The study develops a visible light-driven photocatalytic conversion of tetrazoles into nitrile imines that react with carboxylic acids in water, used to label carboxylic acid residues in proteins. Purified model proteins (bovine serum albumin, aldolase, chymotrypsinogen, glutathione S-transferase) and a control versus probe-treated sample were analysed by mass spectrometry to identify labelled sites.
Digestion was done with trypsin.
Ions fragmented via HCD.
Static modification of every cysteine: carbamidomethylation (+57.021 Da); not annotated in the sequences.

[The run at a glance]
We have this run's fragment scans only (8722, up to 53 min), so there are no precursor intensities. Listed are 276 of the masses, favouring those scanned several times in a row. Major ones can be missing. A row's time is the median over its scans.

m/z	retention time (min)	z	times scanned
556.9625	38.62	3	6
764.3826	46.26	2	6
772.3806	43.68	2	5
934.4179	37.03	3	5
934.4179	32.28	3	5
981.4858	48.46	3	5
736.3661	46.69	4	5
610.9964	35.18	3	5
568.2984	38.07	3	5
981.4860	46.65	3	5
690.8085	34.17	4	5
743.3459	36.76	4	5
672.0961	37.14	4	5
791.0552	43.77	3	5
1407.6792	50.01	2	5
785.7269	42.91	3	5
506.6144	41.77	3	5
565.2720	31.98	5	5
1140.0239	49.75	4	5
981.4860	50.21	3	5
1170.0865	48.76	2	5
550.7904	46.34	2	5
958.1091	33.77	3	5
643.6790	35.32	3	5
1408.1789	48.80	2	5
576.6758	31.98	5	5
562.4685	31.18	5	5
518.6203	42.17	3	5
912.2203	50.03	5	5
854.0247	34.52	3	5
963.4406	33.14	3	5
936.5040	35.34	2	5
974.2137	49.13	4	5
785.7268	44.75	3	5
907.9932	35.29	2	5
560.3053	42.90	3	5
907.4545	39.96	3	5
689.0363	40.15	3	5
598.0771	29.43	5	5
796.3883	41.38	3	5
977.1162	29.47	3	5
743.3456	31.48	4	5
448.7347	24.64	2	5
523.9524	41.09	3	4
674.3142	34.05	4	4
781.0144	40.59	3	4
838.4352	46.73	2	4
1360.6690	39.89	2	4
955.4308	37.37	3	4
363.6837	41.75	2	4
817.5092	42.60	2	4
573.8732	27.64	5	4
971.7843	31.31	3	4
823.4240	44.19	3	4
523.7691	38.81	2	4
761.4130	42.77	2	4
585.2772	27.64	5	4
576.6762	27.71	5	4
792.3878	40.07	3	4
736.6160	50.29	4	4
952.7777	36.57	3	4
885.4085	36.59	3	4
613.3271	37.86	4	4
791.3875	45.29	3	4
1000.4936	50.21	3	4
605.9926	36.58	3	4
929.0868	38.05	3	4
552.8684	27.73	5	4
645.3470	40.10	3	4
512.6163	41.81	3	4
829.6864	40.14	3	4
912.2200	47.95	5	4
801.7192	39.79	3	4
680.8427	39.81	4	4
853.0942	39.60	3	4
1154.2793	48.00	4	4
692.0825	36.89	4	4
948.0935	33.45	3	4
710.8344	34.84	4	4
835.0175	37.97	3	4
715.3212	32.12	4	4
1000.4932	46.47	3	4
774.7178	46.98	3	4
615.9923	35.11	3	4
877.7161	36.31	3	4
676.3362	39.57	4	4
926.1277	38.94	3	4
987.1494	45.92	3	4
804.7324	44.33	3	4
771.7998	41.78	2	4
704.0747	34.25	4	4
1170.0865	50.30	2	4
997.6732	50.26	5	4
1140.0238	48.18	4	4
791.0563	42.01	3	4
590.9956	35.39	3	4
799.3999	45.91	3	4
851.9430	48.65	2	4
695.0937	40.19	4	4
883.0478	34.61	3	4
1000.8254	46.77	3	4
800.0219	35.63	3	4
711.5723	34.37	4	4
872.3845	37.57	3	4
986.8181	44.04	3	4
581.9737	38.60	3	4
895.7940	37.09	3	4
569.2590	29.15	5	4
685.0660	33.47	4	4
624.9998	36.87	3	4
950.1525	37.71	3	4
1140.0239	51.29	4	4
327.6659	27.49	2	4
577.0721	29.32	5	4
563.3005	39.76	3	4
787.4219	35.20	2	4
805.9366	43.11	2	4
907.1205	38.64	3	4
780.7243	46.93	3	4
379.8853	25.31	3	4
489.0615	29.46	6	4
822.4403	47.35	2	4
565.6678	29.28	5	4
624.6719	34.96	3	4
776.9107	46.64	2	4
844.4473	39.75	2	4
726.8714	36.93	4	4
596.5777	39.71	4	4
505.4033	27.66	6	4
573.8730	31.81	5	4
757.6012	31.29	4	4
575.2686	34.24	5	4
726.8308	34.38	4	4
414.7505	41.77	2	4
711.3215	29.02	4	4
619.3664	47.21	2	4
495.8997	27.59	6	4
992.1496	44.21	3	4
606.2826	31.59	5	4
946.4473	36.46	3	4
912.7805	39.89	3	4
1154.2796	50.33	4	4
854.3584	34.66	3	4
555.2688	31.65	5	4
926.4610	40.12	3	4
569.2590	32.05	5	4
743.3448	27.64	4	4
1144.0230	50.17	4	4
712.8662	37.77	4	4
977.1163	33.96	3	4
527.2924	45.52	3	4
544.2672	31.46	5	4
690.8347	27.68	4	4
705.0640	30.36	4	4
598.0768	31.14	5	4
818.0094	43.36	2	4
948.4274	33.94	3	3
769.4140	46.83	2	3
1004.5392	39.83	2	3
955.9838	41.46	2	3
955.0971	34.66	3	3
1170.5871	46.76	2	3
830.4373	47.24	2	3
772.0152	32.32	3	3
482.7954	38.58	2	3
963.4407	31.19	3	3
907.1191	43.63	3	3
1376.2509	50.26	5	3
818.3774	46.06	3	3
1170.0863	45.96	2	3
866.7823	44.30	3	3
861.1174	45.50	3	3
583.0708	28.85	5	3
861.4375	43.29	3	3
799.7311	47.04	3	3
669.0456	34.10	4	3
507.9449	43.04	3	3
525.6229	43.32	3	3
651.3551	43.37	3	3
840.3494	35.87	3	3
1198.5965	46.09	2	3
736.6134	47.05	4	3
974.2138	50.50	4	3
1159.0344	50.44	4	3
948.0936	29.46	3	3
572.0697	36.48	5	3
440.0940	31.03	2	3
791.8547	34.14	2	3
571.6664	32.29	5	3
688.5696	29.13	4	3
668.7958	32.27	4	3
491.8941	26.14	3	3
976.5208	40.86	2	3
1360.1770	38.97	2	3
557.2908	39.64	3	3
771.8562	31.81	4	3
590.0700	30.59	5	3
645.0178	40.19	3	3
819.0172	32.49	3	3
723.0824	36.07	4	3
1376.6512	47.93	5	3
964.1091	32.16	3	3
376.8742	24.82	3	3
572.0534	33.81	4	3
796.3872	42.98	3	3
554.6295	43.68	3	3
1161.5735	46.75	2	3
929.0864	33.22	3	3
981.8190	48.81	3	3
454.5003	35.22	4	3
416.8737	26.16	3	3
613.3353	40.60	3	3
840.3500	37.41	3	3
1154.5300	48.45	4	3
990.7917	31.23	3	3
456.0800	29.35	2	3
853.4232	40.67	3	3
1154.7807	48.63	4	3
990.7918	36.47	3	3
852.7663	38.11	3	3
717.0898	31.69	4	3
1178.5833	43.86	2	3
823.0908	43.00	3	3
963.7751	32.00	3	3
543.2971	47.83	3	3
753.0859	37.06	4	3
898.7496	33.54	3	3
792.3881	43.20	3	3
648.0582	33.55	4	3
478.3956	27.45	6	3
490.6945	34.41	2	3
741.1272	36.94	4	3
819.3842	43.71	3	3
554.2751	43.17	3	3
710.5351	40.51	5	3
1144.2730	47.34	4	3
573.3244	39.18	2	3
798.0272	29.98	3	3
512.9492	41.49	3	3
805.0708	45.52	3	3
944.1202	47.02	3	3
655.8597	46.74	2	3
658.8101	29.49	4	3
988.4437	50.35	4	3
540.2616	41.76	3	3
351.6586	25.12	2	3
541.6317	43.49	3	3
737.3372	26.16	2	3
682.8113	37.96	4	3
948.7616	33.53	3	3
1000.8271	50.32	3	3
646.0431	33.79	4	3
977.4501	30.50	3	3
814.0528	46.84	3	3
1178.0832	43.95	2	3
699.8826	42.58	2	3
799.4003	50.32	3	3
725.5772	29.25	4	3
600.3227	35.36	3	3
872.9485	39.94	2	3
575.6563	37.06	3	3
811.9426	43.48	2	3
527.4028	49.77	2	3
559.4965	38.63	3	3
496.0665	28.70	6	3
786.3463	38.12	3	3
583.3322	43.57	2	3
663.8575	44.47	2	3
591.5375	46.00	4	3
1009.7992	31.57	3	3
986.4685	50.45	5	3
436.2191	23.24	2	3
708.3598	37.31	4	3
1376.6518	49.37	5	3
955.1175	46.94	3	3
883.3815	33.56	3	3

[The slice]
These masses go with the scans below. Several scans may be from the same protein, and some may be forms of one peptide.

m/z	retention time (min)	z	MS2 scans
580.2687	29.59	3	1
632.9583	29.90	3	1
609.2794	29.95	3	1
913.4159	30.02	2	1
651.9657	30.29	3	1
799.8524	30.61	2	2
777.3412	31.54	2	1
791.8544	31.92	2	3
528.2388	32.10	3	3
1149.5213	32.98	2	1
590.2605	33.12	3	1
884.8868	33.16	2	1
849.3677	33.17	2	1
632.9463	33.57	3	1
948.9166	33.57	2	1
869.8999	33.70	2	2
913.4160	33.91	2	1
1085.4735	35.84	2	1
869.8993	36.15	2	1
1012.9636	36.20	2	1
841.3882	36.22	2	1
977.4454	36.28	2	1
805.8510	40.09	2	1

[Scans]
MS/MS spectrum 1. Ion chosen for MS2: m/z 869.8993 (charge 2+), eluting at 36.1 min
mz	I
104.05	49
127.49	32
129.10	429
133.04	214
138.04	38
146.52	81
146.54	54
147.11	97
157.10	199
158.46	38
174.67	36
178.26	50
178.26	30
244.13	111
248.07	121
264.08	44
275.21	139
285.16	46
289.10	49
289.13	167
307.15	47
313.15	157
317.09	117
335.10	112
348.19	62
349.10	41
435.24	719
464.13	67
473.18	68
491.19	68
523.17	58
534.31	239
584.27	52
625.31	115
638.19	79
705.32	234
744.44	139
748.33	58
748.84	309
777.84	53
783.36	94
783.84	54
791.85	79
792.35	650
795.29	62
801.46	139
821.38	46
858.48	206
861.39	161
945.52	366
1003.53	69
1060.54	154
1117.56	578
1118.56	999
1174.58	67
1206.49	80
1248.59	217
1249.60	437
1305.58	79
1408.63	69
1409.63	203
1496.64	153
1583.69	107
Peak assignments: {"147.11": "y1 +K", "275.21": "y2 +K", "435.24": "y3 +C", "534.31": "y4 +V", "744.44": "y6 +PL", "801.46": "y7 +G", "858.48": "y8 +G", "945.52": "y9 +S", "1060.54": "y10 +D", "1117.56": "y11 +G", "1248.59": "y12 +M", "1408.63": "y13 +C", "748.33": "y14++ +S", "791.85": "y15++ +S", "157.10": "b2 +GV", "244.13": "b3 +S", "491.19": "b5 +SC", "313.15": "b4-H2O", "473.18": "b5-H2O", "129.10": "a2", "861.39": "prec-NH3++", "248.07": "internal SC", "289.13": "internal CK", "317.09": "internal SSC-H2O", "335.10": "internal SSC", "349.10": "internal CMG", "464.13": "internal CMGD", "104.05": "immonium M", "133.04": "immonium C(cam)"}
Assignment: GVSSCMGDSGGPLVCKK
Match confidence: 99%
Protein: Chymotrypsinogen A (P00766, Bos taurus)

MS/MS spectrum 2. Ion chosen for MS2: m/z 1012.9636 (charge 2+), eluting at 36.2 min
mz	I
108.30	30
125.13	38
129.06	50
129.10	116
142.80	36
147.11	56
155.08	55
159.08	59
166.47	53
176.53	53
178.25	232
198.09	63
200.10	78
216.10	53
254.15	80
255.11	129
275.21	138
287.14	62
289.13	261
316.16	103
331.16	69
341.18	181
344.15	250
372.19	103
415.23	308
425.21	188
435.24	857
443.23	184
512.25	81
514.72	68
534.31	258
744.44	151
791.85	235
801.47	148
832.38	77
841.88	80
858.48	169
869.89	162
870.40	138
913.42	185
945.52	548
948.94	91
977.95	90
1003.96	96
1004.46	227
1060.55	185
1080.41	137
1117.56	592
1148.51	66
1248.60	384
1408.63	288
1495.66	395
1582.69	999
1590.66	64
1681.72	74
Relative to scan 1, the neutral mass is about 286.13 Da heavier. The peaks in common include scan 1's y7, y8, y9, y10, y11, y12, y13 and y15++. Shifted by that mass: that scan's b2 to 443.23 (b6 here).
Peak assignments: {"147.11": "y1 +K", "275.21": "y2 +K", "435.24": "y3 +C", "534.31": "y4 +V", "744.44": "y6 +PL", "801.47": "y7 +G", "858.48": "y8 +G", "945.52": "y9 +S", "1060.55": "y10 +D", "1117.56": "y11 +G", "1248.60": "y12 +M", "1408.63": "y13 +C", "1495.66": "y14 +S", "1582.69": "y15 +S", "791.85": "y15++", "869.89": "y17++ +GV", "913.42": "y18++ +S", "948.94": "y19++ +A", "129.06": "b2 +AG", "200.10": "b3 +A", "287.14": "b4 +S", "344.15": "b5 +G", "443.23": "b6 +V", "1080.41": "b12", "1590.66": "b18", "129.10": "y1-H2O", "832.38": "y16-H2O++", "425.21": "b6-H2O", "512.25": "b7-H2O", "316.16": "a5", "415.23": "a6", "1003.96": "prec-H2O++", "1004.46": "prec-NH3++", "155.08": "internal GP", "159.08": "internal AS", "198.09": "internal GAS-H2O", "216.10": "internal GAS", "289.13": "internal CK", "331.16": "internal SGVS"}
Assignment: AGASGVSSCMGDSGGPLVCKK
Match confidence: 99%
Protein: Chymotrypsinogen A (P00766, Bos taurus)

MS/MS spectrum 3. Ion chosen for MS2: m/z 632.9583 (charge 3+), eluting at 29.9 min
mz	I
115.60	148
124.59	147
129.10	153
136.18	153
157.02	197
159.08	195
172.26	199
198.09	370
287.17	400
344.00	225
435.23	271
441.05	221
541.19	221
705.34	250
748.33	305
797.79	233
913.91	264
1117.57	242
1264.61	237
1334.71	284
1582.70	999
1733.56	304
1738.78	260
Against scan 2, this peptide measures about 128.06 Da lighter. The peaks in common include that scan's y3, y11 and y15. Moved by the same mass: that scan's b4 to 159.08 (b2 here).
Peak assignments: {"435.23": "y3 +CKK", "1117.57": "y11", "748.33": "y14++ +SCM", "1582.70": "y15 +S", "1738.78": "y17 +GV", "159.08": "b2 +AS", "129.10": "y1-H2O", "198.09": "b3-H2O"}
Assignment: ASGVSSCMGDSGGPLVCKK
Match confidence: 90%
Protein: Chymotrypsinogen A (P00766, Bos taurus)

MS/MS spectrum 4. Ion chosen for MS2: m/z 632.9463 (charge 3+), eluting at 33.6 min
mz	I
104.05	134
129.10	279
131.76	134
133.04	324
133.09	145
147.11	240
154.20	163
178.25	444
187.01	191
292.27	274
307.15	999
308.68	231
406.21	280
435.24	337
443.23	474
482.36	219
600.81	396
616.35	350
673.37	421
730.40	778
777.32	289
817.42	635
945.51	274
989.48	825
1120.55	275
Compared with scan 2, the neutral mass is about 128.10 Da lighter. Shared peaks include scan 2's b6 and y1. Shifted by that mass: scan 2's y3 to 307.15 (y2 here), y4 to 406.21 (y3 here), y6 to 616.35 (y5 here), y7 to 673.37 (y6 here), y8 to 730.40 (y7 here).
Peak assignments: {"147.11": "y1 +K", "307.15": "y2 +C", "406.21": "y3 +V", "616.35": "y5 +PL", "308.68": "y5++", "673.37": "y6 +G", "730.40": "y7 +G", "817.42": "y8 +S", "989.48": "y10 +GD", "443.23": "b6", "777.32": "b9 +SSC", "129.10": "y1-H2O", "104.05": "immonium M", "133.04": "immonium C(cam)"}
Assignment: AGASGVSSCMGDSGGPLVCK
Match confidence: 99%
Protein: Chymotrypsinogen A (P00766, Bos taurus)

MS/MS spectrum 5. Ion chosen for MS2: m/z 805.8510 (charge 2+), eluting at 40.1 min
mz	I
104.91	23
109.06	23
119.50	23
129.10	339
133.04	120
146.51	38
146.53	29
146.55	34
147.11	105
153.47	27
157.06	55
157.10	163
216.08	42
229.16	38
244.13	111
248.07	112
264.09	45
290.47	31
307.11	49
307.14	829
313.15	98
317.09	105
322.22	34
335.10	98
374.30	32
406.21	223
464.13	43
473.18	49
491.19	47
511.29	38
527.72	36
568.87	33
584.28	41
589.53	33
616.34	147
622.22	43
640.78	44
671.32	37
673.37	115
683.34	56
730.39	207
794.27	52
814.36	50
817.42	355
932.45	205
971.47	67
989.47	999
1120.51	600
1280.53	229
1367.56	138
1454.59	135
Relative to scan 1, this peptide measures about 128.10 Da lighter. Shared peaks include scan 1's b2, b3, b5 and y1. Moved by the same mass: scan 1's y3 to 307.14 (y2 here), y4 to 406.21 (y3 here), y6 to 616.34 (y5 here), y7 to 673.37 (y6 here), y8 to 730.39 (y7 here).
Peak assignments: {"147.11": "y1 +K", "307.14": "y2 +C", "406.21": "y3 +V", "616.34": "y5 +PL", "673.37": "y6 +G", "730.39": "y7 +G", "817.42": "y8 +S", "932.45": "y9 +D", "989.47": "y10 +G", "1120.51": "y11 +M", "1280.53": "y12 +C", "640.78": "y12++", "1367.56": "y13 +S", "1454.59": "y14 +S", "157.10": "b2 +GV", "244.13": "b3 +S", "491.19": "b5 +SC", "794.27": "b8 +MGD", "313.15": "b4-H2O", "473.18": "b5-H2O", "129.10": "a2", "248.07": "internal SC", "317.09": "internal SSC-H2O", "335.10": "internal SSC", "464.13": "internal CMGD", "133.04": "immonium C(cam)"}
Assignment: GVSSCMGDSGGPLVCK
Match confidence: 99%
Protein: Chymotrypsinogen A (P00766, Bos taurus)

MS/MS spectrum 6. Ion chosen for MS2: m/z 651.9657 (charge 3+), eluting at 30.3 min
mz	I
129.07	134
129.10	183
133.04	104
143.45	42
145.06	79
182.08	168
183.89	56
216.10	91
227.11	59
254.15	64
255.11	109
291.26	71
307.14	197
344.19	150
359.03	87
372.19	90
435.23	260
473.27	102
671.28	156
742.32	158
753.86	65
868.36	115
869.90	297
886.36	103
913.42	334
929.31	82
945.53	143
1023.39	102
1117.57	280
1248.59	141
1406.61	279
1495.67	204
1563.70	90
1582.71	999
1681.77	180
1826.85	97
Compared with scan 3, the neutral mass is about 57.02 Da heavier. The peaks in common include that scan's y3, y11 and y15. Moved by the same mass: scan 3's b2 to 216.10 (b3 here).
Peak assignments: {"435.23": "y3 +CKK", "945.53": "y9", "473.27": "y9++", "1117.57": "y11 +GD", "1495.67": "y14 +SCM", "1582.71": "y15 +S", "1681.77": "y16 +V", "869.90": "y17++ +G", "913.42": "y18++ +S", "129.07": "b2 +GA", "216.10": "b3 +S", "372.19": "b5 +GV", "129.10": "y1-H2O", "255.11": "b4-H2O", "344.19": "a5", "145.06": "internal SG", "133.04": "immonium C(cam)"}
Assignment: GASGVSSCMGDSGGPLVCKK
Match confidence: 90%
Protein: Chymotrypsinogen A (P00766, Bos taurus)

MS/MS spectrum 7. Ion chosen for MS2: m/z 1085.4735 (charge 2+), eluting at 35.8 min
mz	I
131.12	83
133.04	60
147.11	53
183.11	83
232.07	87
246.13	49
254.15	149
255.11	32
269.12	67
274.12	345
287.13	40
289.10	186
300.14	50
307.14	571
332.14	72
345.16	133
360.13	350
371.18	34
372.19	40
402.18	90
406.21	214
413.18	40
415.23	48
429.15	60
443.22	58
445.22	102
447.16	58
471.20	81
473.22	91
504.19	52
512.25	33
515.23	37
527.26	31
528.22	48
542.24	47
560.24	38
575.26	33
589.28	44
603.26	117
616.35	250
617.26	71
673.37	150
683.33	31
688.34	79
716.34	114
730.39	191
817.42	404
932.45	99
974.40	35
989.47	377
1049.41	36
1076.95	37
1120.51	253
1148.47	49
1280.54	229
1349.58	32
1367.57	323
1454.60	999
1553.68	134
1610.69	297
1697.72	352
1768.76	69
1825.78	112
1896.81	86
Compared with scan 4, this peptide measures about 273.12 Da heavier. Shared peaks include that scan's y1, y2, y3, y5, y6, y7, y8 and y10. Moved by the same mass: that scan's b6 to 716.34 (b8 here).
Peak assignments: {"147.11": "y1 +K", "307.14": "y2 +C", "406.21": "y3 +V", "616.35": "y5 +PL", "673.37": "y6 +G", "730.39": "y7 +G", "817.42": "y8 +S", "932.45": "y9 +D", "989.47": "y10 +G", "1120.51": "y11 +M", "1280.54": "y12 +C", "1367.57": "y13 +S", "1454.60": "y14 +S", "1553.68": "y15 +V", "1610.69": "y16 +G", "1697.72": "y17 +S", "1768.76": "y18 +A", "1825.78": "y19 +G", "1896.81": "y20 +A", "274.12": "b2 +IC", "345.16": "b3 +A", "402.18": "b4 +G", "473.22": "b5 +A", "617.26": "b7 +SG", "716.34": "b8 +V", "542.24": "b6-H2O", "246.13": "a2", "445.22": "a5", "688.34": "a8", "232.07": "internal CA", "287.13": "internal AGAS", "289.10": "internal CAG", "360.13": "internal CAGA", "133.04": "immonium C(cam)"}
Assignment: ICAGASGVSSCMGDSGGPLVCK
Match confidence: 99%
Protein: Chymotrypsinogen A (P00766, Bos taurus)

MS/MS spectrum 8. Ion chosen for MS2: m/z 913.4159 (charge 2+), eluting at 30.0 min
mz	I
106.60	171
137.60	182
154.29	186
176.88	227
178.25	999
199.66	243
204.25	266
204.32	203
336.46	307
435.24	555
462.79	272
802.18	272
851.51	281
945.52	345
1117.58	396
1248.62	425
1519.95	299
Compared with scan 1, this peptide measures about 87.03 Da heavier. The peaks in common include scan 1's y3, y9 and y11.
Peak assignments: {"435.24": "y3 +CKK", "945.52": "y9", "1117.58": "y11 +GD", "1248.62": "y12 +M"}
Assignment: SGVSSCMGDSGGPLVCKK
Match confidence: 60%
Protein: Chymotrypsinogen A (P00766, Bos taurus), if the peptide is right

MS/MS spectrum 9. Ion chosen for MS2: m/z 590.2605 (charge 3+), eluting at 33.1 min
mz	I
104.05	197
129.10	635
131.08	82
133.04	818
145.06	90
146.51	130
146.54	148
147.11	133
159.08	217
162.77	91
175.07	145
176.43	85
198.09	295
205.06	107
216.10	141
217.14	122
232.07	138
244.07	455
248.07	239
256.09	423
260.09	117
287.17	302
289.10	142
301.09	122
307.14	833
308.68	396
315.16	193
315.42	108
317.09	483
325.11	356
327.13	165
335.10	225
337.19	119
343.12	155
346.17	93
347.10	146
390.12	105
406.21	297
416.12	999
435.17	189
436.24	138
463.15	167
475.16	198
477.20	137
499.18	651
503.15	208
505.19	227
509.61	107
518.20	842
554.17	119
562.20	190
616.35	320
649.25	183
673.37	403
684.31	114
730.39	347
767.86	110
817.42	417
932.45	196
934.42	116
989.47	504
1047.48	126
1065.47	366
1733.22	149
Against scan 4, this peptide measures about 128.06 Da lighter. The peaks in common include scan 4's y2, y3, y5, y5++, y6, y7, y8 and y10. Shifted by that mass: scan 4's b6 to 315.16 (b4 here), b9 to 649.25 (b7 here).
Peak assignments: {"147.11": "y1 +K", "307.14": "y2 +C", "406.21": "y3 +V", "616.35": "y5 +PL", "308.68": "y5++", "673.37": "y6 +G", "337.19": "y6++", "730.39": "y7 +G", "817.42": "y8 +S", "932.45": "y9 +D", "989.47": "y10 +G", "159.08": "b2 +AS", "216.10": "b3 +G", "315.16": "b4 +V", "649.25": "b7 +SSC", "129.10": "y1-H2O", "198.09": "b3-H2O", "131.08": "a2", "287.17": "a4", "260.09": "internal GDS", "317.09": "internal SSC-H2O", "335.10": "internal SSC", "104.05": "immonium M", "133.04": "immonium C(cam)"}
Assignment: ASGVSSCMGDSGGPLVCK
Match confidence: 99%
Protein: Chymotrypsinogen A (P00766, Bos taurus)

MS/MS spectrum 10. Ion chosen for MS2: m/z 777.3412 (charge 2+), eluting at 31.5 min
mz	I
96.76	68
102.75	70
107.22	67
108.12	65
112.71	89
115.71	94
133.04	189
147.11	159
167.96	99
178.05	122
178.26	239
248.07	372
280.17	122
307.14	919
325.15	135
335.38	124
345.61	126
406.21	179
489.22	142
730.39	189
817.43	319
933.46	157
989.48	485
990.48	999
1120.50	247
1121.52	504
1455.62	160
Relative to scan 5, this peptide measures about 57.02 Da lighter. The peaks in common include that scan's y1, y2, y3, y7, y8, y10 and y11.
Peak assignments: {"147.11": "y1 +K", "307.14": "y2 +C", "406.21": "y3 +V", "730.39": "y7", "817.43": "y8 +S", "989.48": "y10 +GD", "1120.50": "y11 +M", "133.04": "immonium C(cam)"}
Assignment: VSSCMGDSGGPLVCK
Match confidence: 99%
Protein: Chymotrypsinogen A (P00766, Bos taurus)

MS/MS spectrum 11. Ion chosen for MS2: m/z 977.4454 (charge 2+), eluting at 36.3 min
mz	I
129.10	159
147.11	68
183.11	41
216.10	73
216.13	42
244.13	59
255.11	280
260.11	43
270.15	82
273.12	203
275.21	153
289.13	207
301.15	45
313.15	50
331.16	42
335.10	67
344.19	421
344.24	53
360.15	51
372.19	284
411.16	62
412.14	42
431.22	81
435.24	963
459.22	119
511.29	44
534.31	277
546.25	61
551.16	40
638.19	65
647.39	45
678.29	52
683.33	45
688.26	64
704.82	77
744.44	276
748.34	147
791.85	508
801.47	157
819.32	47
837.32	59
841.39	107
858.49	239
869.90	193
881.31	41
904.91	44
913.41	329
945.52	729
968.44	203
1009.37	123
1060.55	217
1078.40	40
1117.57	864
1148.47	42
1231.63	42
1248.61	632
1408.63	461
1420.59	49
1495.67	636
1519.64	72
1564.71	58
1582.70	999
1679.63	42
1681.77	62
Same neutral mass as scan 6, at another charge, but 6 min later. The peaks in common include scan 6's y3, y9, y11, y14, y15, y16, y17++ and y18++.
Peak assignments: {"147.11": "y1 +K", "275.21": "y2 +K", "435.24": "y3 +C", "534.31": "y4 +V", "647.39": "y5 +L", "744.44": "y6 +P", "801.47": "y7 +G", "858.49": "y8 +G", "945.52": "y9 +S", "1060.55": "y10 +D", "1117.57": "y11 +G", "1248.61": "y12 +M", "1408.63": "y13 +C", "704.82": "y13++", "1495.67": "y14 +S", "748.34": "y14++", "1582.70": "y15 +S", "791.85": "y15++", "1681.77": "y16 +V", "841.39": "y16++", "869.90": "y17++ +G", "913.41": "y18++ +S", "216.10": "b3 +GAS", "273.12": "b4 +G", "372.19": "b5 +V", "459.22": "b6 +S", "546.25": "b7 +S", "837.32": "b9 +CM", "1009.37": "b11 +GD", "1420.59": "b16", "1519.64": "b17 +V", "129.10": "y1-H2O", "255.11": "b4-H2O", "819.32": "b9-H2O", "1078.40": "b12-H2O", "344.19": "a5", "431.22": "a6", "968.44": "prec-H2O++", "244.13": "internal SGV", "260.11": "internal VC", "289.13": "internal CK", "331.16": "internal SGVS", "335.10": "internal SSC"}
Assignment: GASGVSSCMGDSGGPLVCKK
Match confidence: 99%
Protein: Chymotrypsinogen A (P00766, Bos taurus)

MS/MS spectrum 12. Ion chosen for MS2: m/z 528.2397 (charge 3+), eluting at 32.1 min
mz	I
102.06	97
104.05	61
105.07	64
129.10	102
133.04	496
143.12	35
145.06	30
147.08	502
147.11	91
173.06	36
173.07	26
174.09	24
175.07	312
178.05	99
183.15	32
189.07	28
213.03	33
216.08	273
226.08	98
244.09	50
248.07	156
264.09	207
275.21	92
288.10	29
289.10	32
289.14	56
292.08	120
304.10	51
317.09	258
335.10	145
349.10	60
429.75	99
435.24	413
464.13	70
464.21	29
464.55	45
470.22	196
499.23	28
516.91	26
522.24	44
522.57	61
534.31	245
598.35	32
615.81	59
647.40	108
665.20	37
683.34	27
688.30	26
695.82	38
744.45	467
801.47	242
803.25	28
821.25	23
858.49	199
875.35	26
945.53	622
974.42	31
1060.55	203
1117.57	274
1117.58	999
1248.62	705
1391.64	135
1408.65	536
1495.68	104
Against scan 1, the neutral mass is about 156.09 Da lighter. The peaks in common include that scan's y4, y6, y7, y8, y9, y10, y11 and y13. Shifted by that mass: that scan's b5 to 335.10 (b3 here).
Peak assignments: {"147.11": "y1 +K", "275.21": "y2 +K", "435.24": "y3 +C", "534.31": "y4 +V", "647.40": "y5 +L", "744.45": "y6 +P", "801.47": "y7 +G", "858.49": "y8 +G", "429.75": "y8++", "945.53": "y9 +S", "1060.55": "y10 +D", "1117.57": "y11 +G", "1248.62": "y12 +M", "1408.65": "y13 +C", "470.22": "y13+++", "1495.68": "y14 +S", "499.23": "y14+++", "175.07": "b2 +SS", "335.10": "b3 +C", "129.10": "y1-H2O", "615.81": "y12-H2O++", "695.82": "y13-H2O++", "317.09": "b3-H2O", "147.08": "a2", "522.24": "prec-H2O+++", "145.06": "internal SG", "173.06": "internal GD", "189.07": "internal MG", "248.07": "internal SC", "264.09": "internal CM-CO", "289.14": "internal CK", "292.08": "internal CM", "304.10": "internal MGD", "349.10": "internal CMG", "464.13": "internal CMGD", "104.05": "immonium M", "133.04": "immonium C(cam)", "522.57": "prec-H2O+++ isotope"}
Assignment: SSCMGDSGGPLVCKK
Match confidence: 99%
Protein: Chymotrypsinogen A (P00766, Bos taurus)

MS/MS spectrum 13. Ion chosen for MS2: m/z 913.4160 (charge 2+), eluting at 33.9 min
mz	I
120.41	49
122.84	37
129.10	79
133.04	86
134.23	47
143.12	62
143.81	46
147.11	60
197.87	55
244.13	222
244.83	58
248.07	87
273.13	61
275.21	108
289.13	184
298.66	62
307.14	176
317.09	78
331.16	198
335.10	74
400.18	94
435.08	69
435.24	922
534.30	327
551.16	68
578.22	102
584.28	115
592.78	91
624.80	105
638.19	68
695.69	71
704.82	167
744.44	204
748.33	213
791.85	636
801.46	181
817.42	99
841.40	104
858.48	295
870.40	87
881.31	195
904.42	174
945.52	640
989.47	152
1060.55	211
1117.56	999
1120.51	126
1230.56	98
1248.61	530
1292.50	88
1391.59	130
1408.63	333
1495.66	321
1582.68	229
Relative to scan 3, the neutral mass is about 71.04 Da lighter. The peaks in common include scan 3's y3, y11, y14++ and y15.
Peak assignments: {"147.11": "y1 +K", "275.21": "y2 +K", "435.24": "y3 +C", "534.30": "y4 +V", "744.44": "y6 +PL", "801.46": "y7 +G", "858.48": "y8 +G", "945.52": "y9 +S", "1060.55": "y10 +D", "1117.56": "y11 +G", "1248.61": "y12 +M", "624.80": "y12++", "1408.63": "y13 +C", "704.82": "y13++", "1495.66": "y14 +S", "748.33": "y14++", "1582.68": "y15 +S", "791.85": "y15++", "841.40": "y16++ +V", "244.13": "b3 +SGV", "331.16": "b4 +S", "578.22": "b6 +SC", "881.31": "b9 +MGD", "1292.50": "b14", "1391.59": "b15 +V", "129.10": "y1-H2O", "400.18": "b5-H2O", "904.42": "prec-H2O++", "248.07": "internal SC", "289.13": "internal CK", "317.09": "internal SSC-H2O", "335.10": "internal SSC", "133.04": "immonium C(cam)"}
Assignment: SGVSSCMGDSGGPLVCKK
Match confidence: 99%
Protein: Chymotrypsinogen A (P00766, Bos taurus)

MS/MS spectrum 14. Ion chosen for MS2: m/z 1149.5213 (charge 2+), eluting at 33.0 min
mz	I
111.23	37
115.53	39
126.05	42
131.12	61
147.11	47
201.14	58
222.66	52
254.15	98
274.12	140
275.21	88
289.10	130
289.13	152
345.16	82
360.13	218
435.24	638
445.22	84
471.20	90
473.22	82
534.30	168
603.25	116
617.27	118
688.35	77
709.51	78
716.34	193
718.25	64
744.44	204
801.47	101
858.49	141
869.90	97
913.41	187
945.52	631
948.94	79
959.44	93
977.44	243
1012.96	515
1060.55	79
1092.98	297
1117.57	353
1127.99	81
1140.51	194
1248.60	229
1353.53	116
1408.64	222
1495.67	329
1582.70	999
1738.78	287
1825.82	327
Relative to scan 7, the neutral mass is about 128.10 Da heavier. The peaks in common include that scan's b2, b3, b5, b7, b8 and y1. Shifted by that mass: that scan's y2 to 435.24 (y3 here), y3 to 534.30 (y4 here), y5 to 744.44 (y6 here), y6 to 801.47 (y7 here), y7 to 858.49 (y8 here).
Peak assignments: {"147.11": "y1 +K", "275.21": "y2 +K", "435.24": "y3 +C", "534.30": "y4 +V", "744.44": "y6 +PL", "801.47": "y7 +G", "858.49": "y8 +G", "945.52": "y9 +S", "1060.55": "y10 +D", "1117.57": "y11 +G", "1248.60": "y12 +M", "1408.64": "y13 +C", "1495.67": "y14 +S", "1582.70": "y15 +S", "1738.78": "y17 +GV", "869.90": "y17++", "1825.82": "y18 +S", "913.41": "y18++", "948.94": "y19++ +A", "977.44": "y20++ +G", "1012.96": "y21++ +A", "1092.98": "y22++ +C", "274.12": "b2 +IC", "345.16": "b3 +A", "473.22": "b5 +GA", "617.27": "b7 +SG", "716.34": "b8 +V", "1353.53": "b14", "688.35": "a8", "1140.51": "prec-H2O++", "289.10": "internal CAG", "289.13": "internal CK", "360.13": "internal CAGA"}
Assignment: ICAGASGVSSCMGDSGGPLVCKK
Match confidence: 99%
Protein: Chymotrypsinogen A (P00766, Bos taurus)

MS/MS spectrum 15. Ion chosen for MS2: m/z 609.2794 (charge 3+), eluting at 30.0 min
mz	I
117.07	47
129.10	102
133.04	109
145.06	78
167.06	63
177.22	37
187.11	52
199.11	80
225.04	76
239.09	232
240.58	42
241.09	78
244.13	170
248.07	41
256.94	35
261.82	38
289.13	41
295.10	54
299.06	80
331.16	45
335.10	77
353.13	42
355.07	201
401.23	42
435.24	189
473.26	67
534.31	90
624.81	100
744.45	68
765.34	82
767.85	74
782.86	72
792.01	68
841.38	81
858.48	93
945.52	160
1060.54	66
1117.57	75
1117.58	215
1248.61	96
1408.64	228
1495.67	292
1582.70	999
The same neutral mass as scan 13, at another charge, but 4 min earlier. Shared peaks include that scan's y10, y11, y12, y12++, y13, y14, y15 and y16++.
Peak assignments: {"435.24": "y3 +CKK", "534.31": "y4 +V", "744.45": "y6 +PL", "401.23": "y7++ +G", "858.48": "y8 +G", "945.52": "y9 +S", "473.26": "y9++", "1060.54": "y10 +D", "1117.57": "y11 +G", "1248.61": "y12 +M", "624.81": "y12++", "1408.64": "y13 +C", "1495.67": "y14 +S", "1582.70": "y15 +S", "841.38": "y16++ +V", "145.06": "b2 +SG", "244.13": "b3 +V", "331.16": "b4 +S", "129.10": "y1-H2O", "782.86": "y15-H2O++", "117.07": "a2", "187.11": "internal VS", "248.07": "internal SC", "289.13": "internal CK", "335.10": "internal SSC", "133.04": "immonium C(cam)"}
Assignment: SGVSSCMGDSGGPLVCKK
Match confidence: 99%
Protein: Chymotrypsinogen A (P00766, Bos taurus)

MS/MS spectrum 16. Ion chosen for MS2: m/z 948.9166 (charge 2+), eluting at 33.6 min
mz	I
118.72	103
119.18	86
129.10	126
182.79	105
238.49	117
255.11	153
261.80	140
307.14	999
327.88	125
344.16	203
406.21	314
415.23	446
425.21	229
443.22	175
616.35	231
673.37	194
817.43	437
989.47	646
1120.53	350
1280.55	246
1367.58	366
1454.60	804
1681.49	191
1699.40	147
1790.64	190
The same neutral mass as scan 4, in a different charge state and at about the same time. Shared peaks include scan 4's b6, y2, y3, y5, y6, y8 and y10.
Peak assignments: {"307.14": "y2 +CK", "406.21": "y3 +V", "616.35": "y5 +PL", "673.37": "y6 +G", "817.43": "y8 +SG", "989.47": "y10 +GD", "1120.53": "y11 +M", "1280.55": "y12 +C", "1367.58": "y13 +S", "1454.60": "y14 +S", "344.16": "b5", "443.22": "b6 +V", "129.10": "y1-H2O", "425.21": "b6-H2O", "415.23": "a6"}
Assignment: AGASGVSSCMGDSGGPLVCK
Match confidence: 99%
Protein: Chymotrypsinogen A (P00766, Bos taurus)

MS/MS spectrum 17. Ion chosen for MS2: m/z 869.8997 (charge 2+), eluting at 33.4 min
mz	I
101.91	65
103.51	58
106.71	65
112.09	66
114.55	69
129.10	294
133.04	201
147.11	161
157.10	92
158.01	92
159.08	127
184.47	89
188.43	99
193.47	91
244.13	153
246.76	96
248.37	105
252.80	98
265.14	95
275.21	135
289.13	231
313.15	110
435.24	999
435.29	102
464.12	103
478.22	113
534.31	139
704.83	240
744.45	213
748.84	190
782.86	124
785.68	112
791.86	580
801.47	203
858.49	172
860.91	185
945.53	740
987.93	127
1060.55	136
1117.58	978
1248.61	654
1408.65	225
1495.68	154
The same precursor as scan 1, but 3 min earlier. The peaks in common include scan 1's y7, y8, y9, y10, y11, y12, y13 and y15++.
Peak assignments: {"147.11": "y1 +K", "275.21": "y2 +K", "435.24": "y3 +C", "534.31": "y4 +V", "744.45": "y6 +PL", "801.47": "y7 +G", "858.49": "y8 +G", "945.53": "y9 +S", "1060.55": "y10 +D", "1117.58": "y11 +G", "1248.61": "y12 +M", "1408.65": "y13 +C", "704.83": "y13++", "1495.68": "y14 +S", "791.86": "y15++ +S", "157.10": "b2 +GV", "244.13": "b3 +S", "782.86": "y15-H2O++", "313.15": "b4-H2O", "129.10": "a2", "860.91": "prec-H2O++", "289.13": "internal CK", "133.04": "immonium C(cam)"}
Assignment: GVSSCMGDSGGPLVCKK
Match confidence: 99%
Protein: Chymotrypsinogen A (P00766, Bos taurus)

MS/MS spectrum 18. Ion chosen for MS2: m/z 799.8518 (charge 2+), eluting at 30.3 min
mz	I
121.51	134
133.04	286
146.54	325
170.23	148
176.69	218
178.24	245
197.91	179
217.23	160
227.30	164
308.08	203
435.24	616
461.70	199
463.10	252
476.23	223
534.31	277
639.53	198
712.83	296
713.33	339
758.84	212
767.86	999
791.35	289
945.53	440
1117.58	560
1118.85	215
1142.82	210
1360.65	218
Compared with scan 12, the neutral mass is about 15.99 Da heavier. Shared peaks include that scan's y3, y4, y9 and y11.
Peak assignments: {"435.24": "y3 +CKK", "534.31": "y4 +V", "945.53": "y9", "1117.58": "y11 +GD", "712.83": "y13++ +CM[+15.9949]", "1360.65": "y13-CH4SO", "767.86": "prec-CH4SO++", "791.35": "prec-NH3++", "133.04": "immonium C(cam)", "713.33": "y13++ isotope"}
Assignment: SSCM[+15.9949]GDSGGPLVCKK
Match confidence: 90%
Protein: Chymotrypsinogen A (P00766, Bos taurus)

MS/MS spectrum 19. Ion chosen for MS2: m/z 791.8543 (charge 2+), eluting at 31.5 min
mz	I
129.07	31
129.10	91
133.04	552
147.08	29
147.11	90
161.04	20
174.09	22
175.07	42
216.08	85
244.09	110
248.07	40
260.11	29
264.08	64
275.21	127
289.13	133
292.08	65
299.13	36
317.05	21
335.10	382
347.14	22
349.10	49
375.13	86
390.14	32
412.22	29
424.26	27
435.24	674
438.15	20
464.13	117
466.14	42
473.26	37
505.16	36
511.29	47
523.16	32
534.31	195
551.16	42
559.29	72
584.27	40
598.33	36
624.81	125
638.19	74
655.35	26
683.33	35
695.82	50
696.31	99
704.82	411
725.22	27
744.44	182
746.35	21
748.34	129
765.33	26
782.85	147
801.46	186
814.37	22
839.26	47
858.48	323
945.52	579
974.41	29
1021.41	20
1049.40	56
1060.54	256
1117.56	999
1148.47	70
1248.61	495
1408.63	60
Same neutral mass as scan 12, in a different charge state. The peaks in common include that scan's y6, y7, y8, y9, y10, y11, y12 and y13.
Peak assignments: {"147.11": "y1 +K", "275.21": "y2 +K", "435.24": "y3 +C", "534.31": "y4 +V", "744.44": "y6 +PL", "801.46": "y7 +G", "858.48": "y8 +G", "945.52": "y9 +S", "473.26": "y9++", "1060.54": "y10 +D", "1117.56": "y11 +G", "559.29": "y11++", "1248.61": "y12 +M", "624.81": "y12++", "1408.63": "y13 +C", "704.82": "y13++", "748.34": "y14++ +S", "175.07": "b2 +SS", "335.10": "b3 +C", "466.14": "b4 +M", "523.16": "b5 +G", "638.19": "b6 +D", "725.22": "b7 +S", "839.26": "b9 +GG", "1049.40": "b11 +PL", "1148.47": "b12 +V", "129.10": "y1-H2O", "695.82": "y13-H2O++", "696.31": "y13-NH3++", "505.16": "b5-H2O", "147.08": "a2", "438.15": "a4", "1021.41": "a11", "782.85": "prec-H2O++", "248.07": "internal SC", "260.11": "internal VC", "264.08": "internal CM-CO", "289.13": "internal CK", "292.08": "internal CM", "299.13": "internal SGGP", "349.10": "internal CMG", "464.13": "internal CMGD", "133.04": "immonium C(cam)"}
Assignment: SSCMGDSGGPLVCKK
Match confidence: 99%
Protein: Chymotrypsinogen A (P00766, Bos taurus)

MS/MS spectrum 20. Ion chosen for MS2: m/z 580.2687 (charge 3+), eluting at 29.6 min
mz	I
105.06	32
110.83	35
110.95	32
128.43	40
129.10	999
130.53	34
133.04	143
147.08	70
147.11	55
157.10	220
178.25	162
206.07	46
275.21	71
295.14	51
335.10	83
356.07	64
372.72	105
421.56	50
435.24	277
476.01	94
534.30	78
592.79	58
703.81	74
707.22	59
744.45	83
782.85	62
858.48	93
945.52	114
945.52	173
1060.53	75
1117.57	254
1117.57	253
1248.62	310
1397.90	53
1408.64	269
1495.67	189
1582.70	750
Same neutral mass as scan 1, at another charge, but 7 min earlier. Recurring here: scan 1's y1, y2, y3, y4, y8, y9, y11 and y13.
Peak assignments: {"147.11": "y1 +K", "275.21": "y2 +K", "435.24": "y3 +C", "534.30": "y4 +V", "372.72": "y6++ +PL", "858.48": "y8 +GG", "945.52": "y9 +S", "1117.57": "y11 +GD", "1248.62": "y12 +M", "1408.64": "y13 +C", "1495.67": "y14 +S", "1582.70": "y15 +S", "157.10": "b2 +GV", "782.85": "y15-H2O++", "129.10": "a2", "335.10": "internal SSC", "133.04": "immonium C(cam)"}
Assignment: GVSSCMGDSGGPLVCKK
Match confidence: 99%
Protein: Chymotrypsinogen A (P00766, Bos taurus)

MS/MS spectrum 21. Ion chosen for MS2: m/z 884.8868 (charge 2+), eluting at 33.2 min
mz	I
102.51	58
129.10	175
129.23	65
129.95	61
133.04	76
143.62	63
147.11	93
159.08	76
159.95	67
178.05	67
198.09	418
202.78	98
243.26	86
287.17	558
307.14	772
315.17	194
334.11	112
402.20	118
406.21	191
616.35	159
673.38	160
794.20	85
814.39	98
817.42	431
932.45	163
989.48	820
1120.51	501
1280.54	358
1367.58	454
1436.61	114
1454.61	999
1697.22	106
Same neutral mass as scan 9, in a different charge state and at about the same time. Shared peaks include scan 9's y1, y2, y3, y5, y6, y8, y9 and y10.
Peak assignments: {"147.11": "y1 +K", "307.14": "y2 +C", "406.21": "y3 +V", "616.35": "y5 +PL", "673.38": "y6 +G", "817.42": "y8 +SG", "932.45": "y9 +D", "989.48": "y10 +G", "1120.51": "y11 +M", "1280.54": "y12 +C", "1367.58": "y13 +S", "1454.61": "y14 +S", "159.08": "b2 +AS", "315.17": "b4 +GV", "402.20": "b5 +S", "129.10": "y1-H2O", "198.09": "b3-H2O", "287.17": "a4", "133.04": "immonium C(cam)"}
Assignment: ASGVSSCMGDSGGPLVCK
Match confidence: 99%
Protein: Chymotrypsinogen A (P00766, Bos taurus)

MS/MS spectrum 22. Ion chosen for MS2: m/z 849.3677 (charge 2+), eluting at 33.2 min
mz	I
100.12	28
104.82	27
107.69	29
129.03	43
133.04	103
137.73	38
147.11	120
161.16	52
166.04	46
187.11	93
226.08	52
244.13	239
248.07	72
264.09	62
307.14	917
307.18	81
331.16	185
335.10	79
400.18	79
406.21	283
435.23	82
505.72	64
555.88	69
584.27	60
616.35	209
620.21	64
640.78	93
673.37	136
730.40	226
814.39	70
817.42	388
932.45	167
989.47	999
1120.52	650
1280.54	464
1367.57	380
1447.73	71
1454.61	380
Compared with scan 21, this peptide measures about 71.04 Da lighter. Recurring here: scan 21's y6, y8, y9, y10, y11, y12, y13 and y14. Shifted by that mass: scan 21's b4 to 244.13 (b3 here), b5 to 331.16 (b4 here).
Peak assignments: {"147.11": "y1 +K", "307.14": "y2 +C", "406.21": "y3 +V", "616.35": "y5 +PL", "673.37": "y6 +G", "730.40": "y7 +G", "817.42": "y8 +S", "932.45": "y9 +D", "989.47": "y10 +G", "1120.52": "y11 +M", "1280.54": "y12 +C", "640.78": "y12++", "1367.57": "y13 +S", "1454.61": "y14 +S", "244.13": "b3 +SGV", "331.16": "b4 +S", "400.18": "b5-H2O", "187.11": "internal VS", "248.07": "internal SC", "335.10": "internal SSC", "133.04": "immonium C(cam)"}
Assignment: SGVSSCMGDSGGPLVCK
Match confidence: 99%
Protein: Chymotrypsinogen A (P00766, Bos taurus)

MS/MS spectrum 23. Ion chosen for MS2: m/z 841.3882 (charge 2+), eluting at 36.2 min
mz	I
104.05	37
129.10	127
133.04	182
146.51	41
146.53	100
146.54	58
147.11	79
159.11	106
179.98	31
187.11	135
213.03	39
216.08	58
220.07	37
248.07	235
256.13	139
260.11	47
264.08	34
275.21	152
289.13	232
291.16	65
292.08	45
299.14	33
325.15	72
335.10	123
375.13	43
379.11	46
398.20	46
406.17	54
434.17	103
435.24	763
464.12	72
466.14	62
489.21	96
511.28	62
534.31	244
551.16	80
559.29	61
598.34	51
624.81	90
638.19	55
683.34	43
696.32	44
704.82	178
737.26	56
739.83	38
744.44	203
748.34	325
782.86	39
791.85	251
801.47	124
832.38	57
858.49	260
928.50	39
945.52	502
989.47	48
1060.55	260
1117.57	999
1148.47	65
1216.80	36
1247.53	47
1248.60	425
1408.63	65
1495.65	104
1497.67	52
Against scan 1, this peptide measures about 57.02 Da lighter. Shared peaks include that scan's y8, y9, y10, y11, y12, y13, y14++ and y15++. Shifted by that mass: that scan's b3 to 187.11 (b2 here), b5 to 434.17 (b4 here).
Peak assignments: {"147.11": "y1 +K", "275.21": "y2 +K", "435.24": "y3 +C", "534.31": "y4 +V", "744.44": "y6 +PL", "801.47": "y7 +G", "858.49": "y8 +G", "945.52": "y9 +S", "1060.55": "y10 +D", "1117.57": "y11 +G", "559.29": "y11++", "1248.60": "y12 +M", "624.81": "y12++", "1408.63": "y13 +C", "704.82": "y13++", "1495.65": "y14 +S", "748.34": "y14++", "791.85": "y15++ +S", "187.11": "b2 +VS", "434.17": "b4 +SC", "737.26": "b7 +MGD", "1148.47": "b12", "1247.53": "b13 +V", "129.10": "y1-H2O", "256.13": "b3-H2O", "159.11": "a2", "406.17": "a4", "832.38": "prec-H2O++", "220.07": "internal SC-CO", "248.07": "internal SC", "260.11": "internal VC", "264.08": "internal CM-CO", "289.13": "internal CK", "292.08": "internal CM", "335.10": "internal SSC", "379.11": "internal SCM", "464.12": "internal CMGD", "466.14": "internal SSCM", "598.34": "internal PLVCK", "104.05": "immonium M", "133.04": "immonium C(cam)"}
Assignment: VSSCMGDSGGPLVCKK
Match confidence: 99%
Protein: Chymotrypsinogen A (P00766, Bos taurus)

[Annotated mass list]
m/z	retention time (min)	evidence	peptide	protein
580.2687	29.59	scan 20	GVSSCMGDSGGPLVCKK	Chymotrypsinogen A (P00766)
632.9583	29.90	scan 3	ASGVSSCMGDSGGPLVCKK	Chymotrypsinogen A (P00766)
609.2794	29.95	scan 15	SGVSSCMGDSGGPLVCKK	Chymotrypsinogen A (P00766)
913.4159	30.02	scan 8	SGVSSCMGDSGGPLVCKK (uncertain)	Chymotrypsinogen A (P00766), if the peptide is right
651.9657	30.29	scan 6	GASGVSSCMGDSGGPLVCKK	Chymotrypsinogen A (P00766)
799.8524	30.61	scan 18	SSCM[+15.9949]GDSGGPLVCKK	Chymotrypsinogen A (P00766)
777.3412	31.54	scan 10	VSSCMGDSGGPLVCK	Chymotrypsinogen A (P00766)
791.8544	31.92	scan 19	SSCMGDSGGPLVCKK	Chymotrypsinogen A (P00766)
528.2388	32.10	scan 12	SSCMGDSGGPLVCKK	Chymotrypsinogen A (P00766)
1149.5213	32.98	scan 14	ICAGASGVSSCMGDSGGPLVCKK	Chymotrypsinogen A (P00766)
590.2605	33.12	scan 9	ASGVSSCMGDSGGPLVCK	Chymotrypsinogen A (P00766)
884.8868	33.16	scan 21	ASGVSSCMGDSGGPLVCK	Chymotrypsinogen A (P00766)
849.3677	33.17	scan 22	SGVSSCMGDSGGPLVCK	Chymotrypsinogen A (P00766)
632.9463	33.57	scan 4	AGASGVSSCMGDSGGPLVCK	Chymotrypsinogen A (P00766)
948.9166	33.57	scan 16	AGASGVSSCMGDSGGPLVCK	Chymotrypsinogen A (P00766)
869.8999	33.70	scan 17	GVSSCMGDSGGPLVCKK	Chymotrypsinogen A (P00766)
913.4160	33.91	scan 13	SGVSSCMGDSGGPLVCKK	Chymotrypsinogen A (P00766)
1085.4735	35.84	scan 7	ICAGASGVSSCMGDSGGPLVCK	Chymotrypsinogen A (P00766)
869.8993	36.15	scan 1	GVSSCMGDSGGPLVCKK	Chymotrypsinogen A (P00766)
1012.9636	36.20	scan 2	AGASGVSSCMGDSGGPLVCKK	Chymotrypsinogen A (P00766)
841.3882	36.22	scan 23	VSSCMGDSGGPLVCKK	Chymotrypsinogen A (P00766)
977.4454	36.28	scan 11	GASGVSSCMGDSGGPLVCKK	Chymotrypsinogen A (P00766)
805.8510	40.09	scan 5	GVSSCMGDSGGPLVCK	Chymotrypsinogen A (P00766)

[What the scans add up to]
- Scans 1, 2, 3, 4, 5, 6, 7, 9, 10, 11, 12, 13, 14, 15, 16, 17, 18, 19, 20, 21, 22 and 23: 14 peptides of Chymotrypsinogen A (P00766, Bos taurus). These scans cover residues 181-203 of its 245 residues. Scan 8 may belong here too.